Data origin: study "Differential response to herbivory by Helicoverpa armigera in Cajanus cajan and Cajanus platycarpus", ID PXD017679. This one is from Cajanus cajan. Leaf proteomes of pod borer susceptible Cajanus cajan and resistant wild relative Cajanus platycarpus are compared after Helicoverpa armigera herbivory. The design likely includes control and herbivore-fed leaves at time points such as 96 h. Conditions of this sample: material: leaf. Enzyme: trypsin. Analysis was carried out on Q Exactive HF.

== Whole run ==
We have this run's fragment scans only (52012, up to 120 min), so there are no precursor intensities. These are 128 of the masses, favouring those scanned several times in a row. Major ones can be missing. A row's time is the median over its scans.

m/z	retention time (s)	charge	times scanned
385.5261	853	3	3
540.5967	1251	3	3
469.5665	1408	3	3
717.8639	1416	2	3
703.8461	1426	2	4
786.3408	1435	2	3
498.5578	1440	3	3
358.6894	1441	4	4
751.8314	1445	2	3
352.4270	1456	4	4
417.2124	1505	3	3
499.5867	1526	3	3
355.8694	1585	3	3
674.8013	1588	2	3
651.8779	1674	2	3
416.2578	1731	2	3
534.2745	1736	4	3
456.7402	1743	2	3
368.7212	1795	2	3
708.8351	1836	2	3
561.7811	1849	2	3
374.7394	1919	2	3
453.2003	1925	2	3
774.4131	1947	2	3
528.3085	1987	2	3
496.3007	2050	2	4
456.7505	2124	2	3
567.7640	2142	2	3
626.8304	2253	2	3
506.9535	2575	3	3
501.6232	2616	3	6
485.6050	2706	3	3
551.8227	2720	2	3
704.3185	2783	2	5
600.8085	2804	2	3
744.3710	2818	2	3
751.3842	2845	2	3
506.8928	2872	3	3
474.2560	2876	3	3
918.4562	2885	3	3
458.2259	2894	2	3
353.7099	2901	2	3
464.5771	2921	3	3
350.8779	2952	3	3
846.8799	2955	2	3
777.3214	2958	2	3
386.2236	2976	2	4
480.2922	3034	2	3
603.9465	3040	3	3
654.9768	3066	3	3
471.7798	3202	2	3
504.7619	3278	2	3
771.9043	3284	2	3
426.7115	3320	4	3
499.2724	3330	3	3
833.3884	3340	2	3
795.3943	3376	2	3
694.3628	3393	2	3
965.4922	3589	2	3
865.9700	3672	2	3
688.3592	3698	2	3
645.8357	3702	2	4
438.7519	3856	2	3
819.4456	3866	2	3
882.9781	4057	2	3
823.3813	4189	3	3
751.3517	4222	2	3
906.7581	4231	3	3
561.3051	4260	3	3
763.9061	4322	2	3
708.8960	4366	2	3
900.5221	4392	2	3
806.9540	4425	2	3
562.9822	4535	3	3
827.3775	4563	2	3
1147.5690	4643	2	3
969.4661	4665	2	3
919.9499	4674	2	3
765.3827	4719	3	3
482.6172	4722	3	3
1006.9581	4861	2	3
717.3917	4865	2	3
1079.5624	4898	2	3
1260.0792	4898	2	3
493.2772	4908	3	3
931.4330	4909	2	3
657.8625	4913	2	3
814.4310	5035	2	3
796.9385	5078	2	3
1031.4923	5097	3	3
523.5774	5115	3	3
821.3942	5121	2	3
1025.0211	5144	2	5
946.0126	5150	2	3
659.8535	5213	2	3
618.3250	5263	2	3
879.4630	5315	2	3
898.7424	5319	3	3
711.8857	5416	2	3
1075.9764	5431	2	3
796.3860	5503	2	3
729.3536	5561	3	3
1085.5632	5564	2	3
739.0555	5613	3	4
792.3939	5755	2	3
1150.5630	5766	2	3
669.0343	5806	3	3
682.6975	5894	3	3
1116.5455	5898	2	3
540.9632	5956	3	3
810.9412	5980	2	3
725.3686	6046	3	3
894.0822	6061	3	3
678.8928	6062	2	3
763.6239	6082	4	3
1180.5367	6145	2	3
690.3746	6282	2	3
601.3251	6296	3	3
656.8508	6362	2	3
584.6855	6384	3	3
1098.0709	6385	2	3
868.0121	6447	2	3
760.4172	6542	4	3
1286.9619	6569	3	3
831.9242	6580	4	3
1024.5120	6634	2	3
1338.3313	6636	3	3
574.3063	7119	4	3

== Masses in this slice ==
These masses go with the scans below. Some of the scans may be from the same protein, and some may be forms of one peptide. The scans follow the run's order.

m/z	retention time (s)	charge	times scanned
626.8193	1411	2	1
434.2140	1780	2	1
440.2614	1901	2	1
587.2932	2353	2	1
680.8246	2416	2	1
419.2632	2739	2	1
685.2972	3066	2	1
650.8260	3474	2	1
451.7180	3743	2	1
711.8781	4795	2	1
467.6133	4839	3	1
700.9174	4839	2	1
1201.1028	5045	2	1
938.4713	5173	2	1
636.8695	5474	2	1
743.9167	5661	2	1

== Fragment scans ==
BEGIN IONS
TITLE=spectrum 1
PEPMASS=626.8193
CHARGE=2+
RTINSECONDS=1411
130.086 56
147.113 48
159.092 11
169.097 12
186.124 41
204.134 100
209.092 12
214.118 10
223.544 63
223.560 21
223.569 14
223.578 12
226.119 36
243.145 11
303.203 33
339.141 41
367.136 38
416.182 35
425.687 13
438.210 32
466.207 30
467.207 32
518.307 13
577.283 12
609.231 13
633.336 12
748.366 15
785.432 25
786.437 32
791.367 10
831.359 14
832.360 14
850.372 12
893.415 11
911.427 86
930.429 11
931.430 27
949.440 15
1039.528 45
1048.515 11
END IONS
Fragment ions: 147.11 (y1), 518.31 (y4), 633.34 (y5), 748.37 (y6), 911.43 (y7), 1039.53 (y8), 577.28 (y9^2), 214.12 (b2), 130.09 (y1-17), 893.42 (y7-18), 186.12 (a2), 159.09 (imm. W)
Possible identities:
1. VNKYDDGWKK	0.99
From: Uncharacterized protein (KK1_027525, A0A151S7G5)

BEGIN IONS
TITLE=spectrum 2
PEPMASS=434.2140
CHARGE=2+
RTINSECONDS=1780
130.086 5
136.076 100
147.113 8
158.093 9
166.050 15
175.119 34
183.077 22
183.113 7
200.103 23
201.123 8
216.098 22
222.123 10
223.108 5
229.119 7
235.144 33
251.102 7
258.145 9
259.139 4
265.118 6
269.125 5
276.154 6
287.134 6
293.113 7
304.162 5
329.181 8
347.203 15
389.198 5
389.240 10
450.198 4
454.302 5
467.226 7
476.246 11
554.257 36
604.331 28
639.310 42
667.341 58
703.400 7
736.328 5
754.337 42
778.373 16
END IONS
Fragment ions: 175.12 (y1), 347.20 (y3), 476.25 (y4), 639.31 (y5), 754.34 (y6), 229.12 (b2), 158.09 (y1-17), 259.14 (y2-17), 736.33 (y6-18), 201.12 (a2), 265.12 (int(YE-28)), 293.11 (int(YE)), 136.08 (imm. Y)
Possible identities:
1. IDYEATR	0.98
From: Divinyl chlorophyllide a 8-vinyl-reductase, chloroplastic (KK1_017422, A0A151T778)

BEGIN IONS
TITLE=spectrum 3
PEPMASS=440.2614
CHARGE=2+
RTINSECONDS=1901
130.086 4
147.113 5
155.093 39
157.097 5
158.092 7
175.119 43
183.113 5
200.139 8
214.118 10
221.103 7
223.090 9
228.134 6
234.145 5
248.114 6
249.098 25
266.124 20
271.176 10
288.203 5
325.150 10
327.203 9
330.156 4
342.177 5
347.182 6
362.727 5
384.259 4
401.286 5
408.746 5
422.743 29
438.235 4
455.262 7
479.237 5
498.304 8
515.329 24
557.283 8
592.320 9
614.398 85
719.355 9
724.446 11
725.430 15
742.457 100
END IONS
Fragment ions: 175.12 (y1), 288.20 (y2), 401.29 (y3), 515.33 (y4), 614.40 (y5), 742.46 (y6), 266.12 (b2), 479.24 (b4), 592.32 (b5), 158.09 (y1-17), 271.18 (y2-17), 384.26 (y3-17), 498.30 (y4-17), 725.43 (y6-17), 248.11 (b2-18), 249.10 (b2-17), 347.18 (b3-18), 200.14 (int(QV-28)), 214.12 (int(VN)), 228.13 (int(QV)), 327.20 (int(VNL)), 342.18 (int(QVN)), 455.26 (int(QVNL))
Possible identities:
1. HQVNLIR	0.99
From: Pyruvate, phosphate dikinase (KK1_004445, A0A151STM8)

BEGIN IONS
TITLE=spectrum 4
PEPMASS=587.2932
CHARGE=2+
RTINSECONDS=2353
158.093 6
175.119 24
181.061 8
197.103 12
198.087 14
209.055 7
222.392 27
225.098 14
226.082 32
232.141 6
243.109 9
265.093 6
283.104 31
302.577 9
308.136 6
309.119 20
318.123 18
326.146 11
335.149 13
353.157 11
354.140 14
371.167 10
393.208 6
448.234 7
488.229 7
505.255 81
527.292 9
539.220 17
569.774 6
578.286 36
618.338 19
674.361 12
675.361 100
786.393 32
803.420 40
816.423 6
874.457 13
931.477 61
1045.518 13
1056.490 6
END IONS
Fragment ions: 175.12 (y1), 335.15 (y2), 448.23 (y3), 505.26 (y4), 618.34 (y5), 675.36 (y6), 803.42 (y7), 874.46 (y8), 931.48 (y9), 1045.52 (y10), 243.11 (b2), 371.17 (b4), 158.09 (y1-17), 318.12 (y2-17), 488.23 (y4-17), 786.39 (y7-17), 225.10 (b2-18), 226.08 (b2-17), 283.10 (b3-17), 353.16 (b4-18), 354.14 (b4-17), 539.22 (b6-17), 578.29 (prec-18^2)
Possible identities:
1. QNGAQGIGLC[Carbamidomethyl]R	0.99
From: Pyruvate, phosphate dikinase (KK1_004445, A0A151STM8)

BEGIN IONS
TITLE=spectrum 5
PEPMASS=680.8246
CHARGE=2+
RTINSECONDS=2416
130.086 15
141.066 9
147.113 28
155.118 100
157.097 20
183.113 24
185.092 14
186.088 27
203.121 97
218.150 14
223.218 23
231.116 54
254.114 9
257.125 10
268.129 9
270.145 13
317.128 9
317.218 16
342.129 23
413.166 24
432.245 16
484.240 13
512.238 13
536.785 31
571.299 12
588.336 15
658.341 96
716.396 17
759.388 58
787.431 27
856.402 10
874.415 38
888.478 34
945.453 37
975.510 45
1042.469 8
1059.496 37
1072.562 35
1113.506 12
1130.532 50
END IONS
Fragment ions: 147.11 (y1), 317.22 (y3), 432.25 (y4), 658.34 (y6), 759.39 (y7), 874.42 (y8), 945.45 (y9), 1059.50 (y10), 1130.53 (y11), 231.12 (b2), 130.09 (y1-17), 856.40 (y8-18), 1042.47 (y10-17), 1113.51 (y11-17), 203.12 (a2), 186.09 (int(AN)), 257.13 (int(ANA)), 317.13 (int(MAN)), 342.13 (int(PED)), 413.17 (int(PEDA)), 512.24 (int(PEDAV))
Possible identities:
1. VMANADTPEDAVK	0.99
From: Pyruvate, phosphate dikinase (KK1_004445, A0A151STM8)
Another precursor seems to contribute: LSSPSTAQQELAK [z=2] - 218.15 (y2), 588.34 (y5), 716.40 (y6), 787.43 (y7), 888.48 (y8), 975.51 (y9), 1072.56 (y10)

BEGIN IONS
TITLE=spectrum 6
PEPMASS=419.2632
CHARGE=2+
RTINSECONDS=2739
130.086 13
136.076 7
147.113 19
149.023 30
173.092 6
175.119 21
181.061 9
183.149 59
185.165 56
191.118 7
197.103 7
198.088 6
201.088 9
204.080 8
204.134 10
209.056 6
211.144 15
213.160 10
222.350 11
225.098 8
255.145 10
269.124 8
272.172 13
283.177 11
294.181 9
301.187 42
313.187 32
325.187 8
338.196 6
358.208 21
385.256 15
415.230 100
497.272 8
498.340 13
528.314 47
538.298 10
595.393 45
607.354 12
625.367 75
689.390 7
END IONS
Fragment ions: 147.11 (y1), 204.13 (y2), 301.19 (y3), 358.21 (y4), 415.23 (y5), 528.31 (y6), 625.37 (y7), 313.19 (y7^2), 213.16 (b2), 130.09 (y1-17), 283.18 (y3-18), 185.17 (a2), 183.15 (int(LP-28)), 211.14 (int(LP)), 269.12 (int(GGPG)), 325.19 (int(PIGG))
Possible identities:
1. VLPIGGPGK	0.99
From: Divinyl chlorophyllide a 8-vinyl-reductase, chloroplastic (KK1_017422, A0A151T778)

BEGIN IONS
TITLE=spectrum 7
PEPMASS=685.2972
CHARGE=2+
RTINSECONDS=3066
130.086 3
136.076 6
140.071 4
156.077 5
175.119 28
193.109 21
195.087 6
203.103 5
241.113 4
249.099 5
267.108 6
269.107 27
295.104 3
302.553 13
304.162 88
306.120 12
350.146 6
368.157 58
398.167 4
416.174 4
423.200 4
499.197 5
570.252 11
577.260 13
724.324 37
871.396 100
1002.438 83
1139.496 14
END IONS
Fragment ions: 175.12 (y1), 304.16 (y2), 577.26 (y5), 724.32 (y6), 871.40 (y7), 1002.44 (y8), 1139.50 (y9), 570.25 (y9^2), 368.16 (b3), 499.20 (b4), 350.15 (b3-18), 203.10 (a2), 241.11 (int(HM-28)), 249.10 (int(EH-18)), 267.11 (int(EH)), 269.11 (int(HM)), 416.17 (int(HMF))
Possible identities:
1. TEHMFFASDER	0.99
From: Pyruvate, phosphate dikinase (KK1_004445, A0A151STM8)

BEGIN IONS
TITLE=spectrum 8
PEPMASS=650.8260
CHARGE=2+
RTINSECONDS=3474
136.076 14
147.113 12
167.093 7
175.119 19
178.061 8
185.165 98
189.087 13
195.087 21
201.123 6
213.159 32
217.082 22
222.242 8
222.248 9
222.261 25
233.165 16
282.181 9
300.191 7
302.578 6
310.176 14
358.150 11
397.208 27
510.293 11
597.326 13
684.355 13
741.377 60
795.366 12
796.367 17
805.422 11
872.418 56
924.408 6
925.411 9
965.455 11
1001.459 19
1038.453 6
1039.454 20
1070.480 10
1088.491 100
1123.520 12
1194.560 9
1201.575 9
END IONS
Fragment ions: 147.11 (y1), 310.18 (y2), 397.21 (y3), 510.29 (y4), 597.33 (y5), 684.36 (y6), 741.38 (y7), 872.42 (y8), 1001.46 (y9), 1088.49 (y10), 1201.58 (y11), 213.16 (b2), 300.19 (b3), 1070.48 (y10-18), 282.18 (b3-18), 185.17 (a2), 189.09 (int(SE-28)), 201.12 (int(LS)), 217.08 (int(SE)), 136.08 (imm. Y)
Possible identities:
1. VLSEMGSSLSYK	0.99
From: Pyruvate, phosphate dikinase (KK1_004445, A0A151STM8)
Another precursor seems to contribute: GHYLNATAGTC[Carbamidomethyl]EEMIKR [z=3] - 175.12 (y1), 195.09 (b2), 358.15 (b3), 805.42 (y6), 965.46 (y7), 1123.52 (y9), 1194.56 (y10)

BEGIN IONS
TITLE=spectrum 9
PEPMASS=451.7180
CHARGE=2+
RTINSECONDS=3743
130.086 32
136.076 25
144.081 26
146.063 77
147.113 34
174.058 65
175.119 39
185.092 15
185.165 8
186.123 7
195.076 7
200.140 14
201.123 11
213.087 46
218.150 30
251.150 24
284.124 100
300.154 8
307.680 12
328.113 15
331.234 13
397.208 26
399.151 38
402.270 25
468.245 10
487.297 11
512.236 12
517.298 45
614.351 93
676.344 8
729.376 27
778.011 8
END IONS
Fragment ions: 147.11 (y1), 218.15 (y2), 331.23 (y3), 402.27 (y4), 517.30 (y5), 614.35 (y6), 307.68 (y6^2), 729.38 (y7), 174.06 (b1), 130.09 (y1-17), 200.14 (y2-18), 201.12 (y2-17), 146.06 (a1), 185.09 (int(DP-28)), 213.09 (int(DP)), 284.12 (int(PDA)), 300.15 (int(DAL)), 328.11 (int(DPD)), 397.21 (int(PDAL)), 399.15 (int(DPDA)), 468.25 (int(PDALA))
Possible identities:
1. [Acetyl]-MDPDALAK	0.99
From: Nuclear transport factor 2 (KK1_025125, A0A151SDL1)

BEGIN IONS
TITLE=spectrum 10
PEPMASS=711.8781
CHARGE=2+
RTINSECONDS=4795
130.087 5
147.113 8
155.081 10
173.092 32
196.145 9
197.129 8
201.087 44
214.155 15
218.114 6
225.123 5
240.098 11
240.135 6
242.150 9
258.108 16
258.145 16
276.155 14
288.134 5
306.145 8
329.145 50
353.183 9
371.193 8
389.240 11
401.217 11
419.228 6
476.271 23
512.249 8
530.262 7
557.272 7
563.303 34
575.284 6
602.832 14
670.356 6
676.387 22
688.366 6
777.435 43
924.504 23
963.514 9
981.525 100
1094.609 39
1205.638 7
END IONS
Fragment ions: 147.11 (y1), 276.16 (y2), 389.24 (y3), 476.27 (y4), 563.30 (y5), 676.39 (y6), 777.44 (y7), 924.50 (y8), 981.53 (y9), 1094.61 (y10), 201.09 (b2), 329.15 (b3), 130.09 (y1-17), 258.15 (y2-18), 963.51 (y9-18), 1205.64 (y11-17), 602.83 (y11-18^2), 173.09 (a2), 214.16 (int(QL-28)), 240.10 (int(EQ-18)), 242.15 (int(QL)), 258.11 (int(EQ)), 288.13 (int(GFT-18)), 306.15 (int(GFT)), 353.18 (int(EQL-18)), 371.19 (int(EQL)), 419.23 (int(LGFT))
Possible identities:
1. AEQLGFTLSSIEK	0.99
From: Uncharacterized protein (KK1_027525, A0A151S7G5)

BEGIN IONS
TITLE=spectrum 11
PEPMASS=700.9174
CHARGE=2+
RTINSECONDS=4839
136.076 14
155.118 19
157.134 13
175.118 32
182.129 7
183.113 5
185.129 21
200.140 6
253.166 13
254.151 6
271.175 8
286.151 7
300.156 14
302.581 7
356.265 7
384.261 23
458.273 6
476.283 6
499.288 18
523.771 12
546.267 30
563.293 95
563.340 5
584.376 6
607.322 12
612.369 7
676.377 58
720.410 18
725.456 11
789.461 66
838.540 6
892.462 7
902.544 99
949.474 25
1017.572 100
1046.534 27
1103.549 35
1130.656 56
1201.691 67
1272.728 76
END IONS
Fragment ions: 175.12 (y1), 563.29 (y4), 676.38 (y5), 789.46 (y6), 902.54 (y7), 1017.57 (y8), 1130.66 (y9), 1201.69 (y10), 1272.73 (y11), 200.14 (b2), 271.18 (b3), 384.26 (b4), 499.29 (b5), 612.37 (b6), 725.46 (b7), 838.54 (b8), 286.15 (y2-17), 546.27 (y4-17), 182.13 (b2-18), 183.11 (b2-17), 253.17 (b3-18), 254.15 (b3-17), 356.27 (a4), 584.38 (a6), 300.16 (int(ALD)), 136.08 (imm. Y)
Possible identities:
1. KAALDLLLPYQR	0.99
From: Pyruvate, phosphate dikinase (KK1_004445, A0A151STM8)
Another precursor seems to contribute: IALGPGGDLMLTSR [z=2] - 185.13 (b2), 476.28 (y4), 607.32 (y5), 720.41 (y6), 949.47 (y9), 1046.53 (y10), 1103.55 (y11)

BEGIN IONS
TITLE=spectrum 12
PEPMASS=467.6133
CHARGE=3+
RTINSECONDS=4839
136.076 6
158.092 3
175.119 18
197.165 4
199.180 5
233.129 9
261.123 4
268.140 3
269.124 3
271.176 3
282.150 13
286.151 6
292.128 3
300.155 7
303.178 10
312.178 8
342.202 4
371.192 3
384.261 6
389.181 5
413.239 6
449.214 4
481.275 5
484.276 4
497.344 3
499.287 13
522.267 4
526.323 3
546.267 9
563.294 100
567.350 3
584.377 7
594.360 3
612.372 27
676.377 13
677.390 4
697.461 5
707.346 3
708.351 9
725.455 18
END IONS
The same neutral mass as scan 11, in a different charge state and at about the same time. Shared peaks include that scan's b3, b4, b5, b6, b7, y1, y4 and y5.
Fragment ions: 175.12 (y1), 303.18 (y2), 563.29 (y4), 282.15 (y4^2), 676.38 (y5), 271.18 (b3), 384.26 (b4), 499.29 (b5), 612.37 (b6), 725.46 (b7), 158.09 (y1-17), 286.15 (y2-17), 449.21 (y3-17), 546.27 (y4-17), 481.28 (b5-18), 594.36 (b6-18), 584.38 (a6), 697.46 (a7), 233.13 (int(PY-28)), 261.12 (int(PY)), 292.13 (int(YQ)), 300.16 (int(ALD)), 342.20 (int(LDL)), 371.19 (int(AALD)), 389.18 (int(PYQ)), 413.24 (int(ALDL)), 136.08 (imm. Y)
Possible identities:
1. KAALDLLLPYQR	0.99
From: Pyruvate, phosphate dikinase (KK1_004445, A0A151STM8)

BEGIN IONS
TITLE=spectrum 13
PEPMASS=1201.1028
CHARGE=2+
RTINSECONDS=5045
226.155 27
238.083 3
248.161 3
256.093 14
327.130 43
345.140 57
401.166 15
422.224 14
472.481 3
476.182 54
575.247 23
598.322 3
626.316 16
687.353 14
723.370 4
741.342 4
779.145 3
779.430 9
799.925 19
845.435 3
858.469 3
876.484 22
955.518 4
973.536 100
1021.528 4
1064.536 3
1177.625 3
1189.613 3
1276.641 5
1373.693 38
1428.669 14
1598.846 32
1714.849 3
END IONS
Fragment ions: no ion series assigned
Possible identities: unidentified

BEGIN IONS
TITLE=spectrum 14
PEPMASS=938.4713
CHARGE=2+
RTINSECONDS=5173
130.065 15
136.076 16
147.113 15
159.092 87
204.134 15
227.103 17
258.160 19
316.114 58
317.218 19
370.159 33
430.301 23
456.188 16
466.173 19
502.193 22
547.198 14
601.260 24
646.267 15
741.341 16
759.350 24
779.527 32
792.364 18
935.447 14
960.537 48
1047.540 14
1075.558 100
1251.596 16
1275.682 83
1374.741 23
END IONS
Fragment ions: 147.11 (y1), 204.13 (y2), 317.22 (y3), 430.30 (y4), 960.54 (y10), 1075.56 (y11), 1275.68 (y13), 1374.74 (y14), 316.11 (b3), 502.19 (b4), 601.26 (b5), 159.09 (imm. W)
Possible identities:
1. EGEWVSLN[Deamidated]GSTGEVILGK	0.99
From: Pyruvate, phosphate dikinase (KK1_004445, A0A151STM8)

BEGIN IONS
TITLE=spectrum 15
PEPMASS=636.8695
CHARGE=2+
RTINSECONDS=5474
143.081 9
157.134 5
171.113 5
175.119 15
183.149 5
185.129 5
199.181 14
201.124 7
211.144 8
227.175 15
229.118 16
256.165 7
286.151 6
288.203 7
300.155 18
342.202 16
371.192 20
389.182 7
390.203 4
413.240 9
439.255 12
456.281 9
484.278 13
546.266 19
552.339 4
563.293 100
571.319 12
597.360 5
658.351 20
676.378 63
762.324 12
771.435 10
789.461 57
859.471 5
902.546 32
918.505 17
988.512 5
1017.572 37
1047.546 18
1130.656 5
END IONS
Compared with scan 12, this peptide measures about 128.09 Da lighter. Recurring here: that scan's y1, y4 and y5. Shifted by that mass: that scan's b3 to 143.08 (b2 here), b4 to 256.17 (b3 here), b5 to 371.19 (b4 here), b6 to 484.28 (b5 here), b7 to 597.36 (b6 here).
Fragment ions: 175.12 (y1), 563.29 (y4), 676.38 (y5), 789.46 (y6), 902.55 (y7), 1017.57 (y8), 1130.66 (y9), 143.08 (b2), 256.17 (b3), 371.19 (b4), 484.28 (b5), 597.36 (b6), 286.15 (y2-17), 546.27 (y4-17), 456.28 (a5), 157.13 (int(AL-28)), 183.15 (int(LP-28)), 185.13 (int(AL)), 199.18 (int(LL-28)), 201.12 (int(LD-28)), 211.14 (int(LP)), 227.18 (int(LL)), 229.12 (int(LD)), 300.16 (int(ALD)), 342.20 (int(LDL)), 389.18 (int(PYQ)), 413.24 (int(ALDL))
Possible identities:
1. AALDLLLPYQR	0.99
From: Pyruvate, phosphate dikinase (KK1_004445, A0A151STM8)

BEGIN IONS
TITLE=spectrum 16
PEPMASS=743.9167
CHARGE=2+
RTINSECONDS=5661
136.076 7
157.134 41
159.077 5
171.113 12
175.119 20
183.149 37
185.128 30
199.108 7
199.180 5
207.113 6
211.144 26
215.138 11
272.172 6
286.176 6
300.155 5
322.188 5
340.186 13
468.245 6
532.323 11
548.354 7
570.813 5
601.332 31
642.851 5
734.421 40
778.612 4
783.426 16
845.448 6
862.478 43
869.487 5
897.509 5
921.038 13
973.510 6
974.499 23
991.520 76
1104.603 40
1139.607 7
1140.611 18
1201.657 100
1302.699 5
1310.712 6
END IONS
Fragment ions: 175.12 (y1), 322.19 (y2), 548.35 (y4), 734.42 (y6), 862.48 (y7), 991.52 (y8), 1104.60 (y9), 1201.66 (y10), 601.33 (y10^2), 1302.70 (y11), 185.13 (b2), 286.18 (b3), 845.45 (y7-17), 973.51 (y8-18), 974.50 (y8-17), 642.85 (y11-18^2), 157.13 (a2), 171.11 (int(TP-28)), 183.15 (int(PL-28)), 199.11 (int(TP)), 211.14 (int(PL)), 215.14 (int(LT)), 300.16 (int(GEI)), 340.19 (int(PLE)), 468.25 (int(PLEQ))
Possible identities:
1. ALTPLEQGEILFR	0.99
From: Divinyl chlorophyllide a 8-vinyl-reductase, chloroplastic (KK1_017422, A0A151T778)

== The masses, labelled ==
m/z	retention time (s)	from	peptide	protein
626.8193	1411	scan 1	VNKYDDGWKK	Uncharacterized protein (A0A151S7G5)
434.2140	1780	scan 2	IDYEATR	Divinyl chlorophyllide a 8-vinyl-reductase, chloroplastic (A0A151T778)
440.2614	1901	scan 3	HQVNLIR	Pyruvate, phosphate dikinase (A0A151STM8)
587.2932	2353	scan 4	QNGAQGIGLC[Carbamidomethyl]R	Pyruvate, phosphate dikinase (A0A151STM8)
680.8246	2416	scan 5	VMANADTPEDAVK	Pyruvate, phosphate dikinase (A0A151STM8)
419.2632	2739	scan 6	VLPIGGPGK	Divinyl chlorophyllide a 8-vinyl-reductase, chloroplastic (A0A151T778)
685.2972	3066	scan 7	TEHMFFASDER	Pyruvate, phosphate dikinase (A0A151STM8)
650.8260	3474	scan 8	VLSEMGSSLSYK	Pyruvate, phosphate dikinase (A0A151STM8)
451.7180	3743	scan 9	[Acetyl]-MDPDALAK	Nuclear transport factor 2 (A0A151SDL1)
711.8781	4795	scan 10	AEQLGFTLSSIEK	Uncharacterized protein (A0A151S7G5)
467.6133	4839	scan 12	KAALDLLLPYQR	Pyruvate, phosphate dikinase (A0A151STM8)
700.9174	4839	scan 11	KAALDLLLPYQR	Pyruvate, phosphate dikinase (A0A151STM8)
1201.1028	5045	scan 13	unlabelled	-
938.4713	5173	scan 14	EGEWVSLN[Deamidated]GSTGEVILGK	Pyruvate, phosphate dikinase (A0A151STM8)
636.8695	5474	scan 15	AALDLLLPYQR	Pyruvate, phosphate dikinase (A0A151STM8)
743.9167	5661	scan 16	ALTPLEQGEILFR	Divinyl chlorophyllide a 8-vinyl-reductase, chloroplastic (A0A151T778)

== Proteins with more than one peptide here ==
- Scans 1 and 10: 2 peptides of Uncharacterized protein (KK1_027525, A0A151S7G5). These scans cover residues 51-60 and 101-113 of its 197 residues.
- Scans 2, 6 and 16: 3 peptides of Divinyl chlorophyllide a 8-vinyl-reductase, chloroplastic (KK1_017422, A0A151T778). These scans cover residues 175-181 and 294-315 of its 412 residues.
- Scans 3, 4, 5, 7, 8, 11, 12, 14 and 15: 8 peptides of Pyruvate, phosphate dikinase (KK1_004445, A0A151STM8). These scans cover residues 566-583, 610-622, 625-646, 663-674, 784-790 and 796-807 of its 939 residues.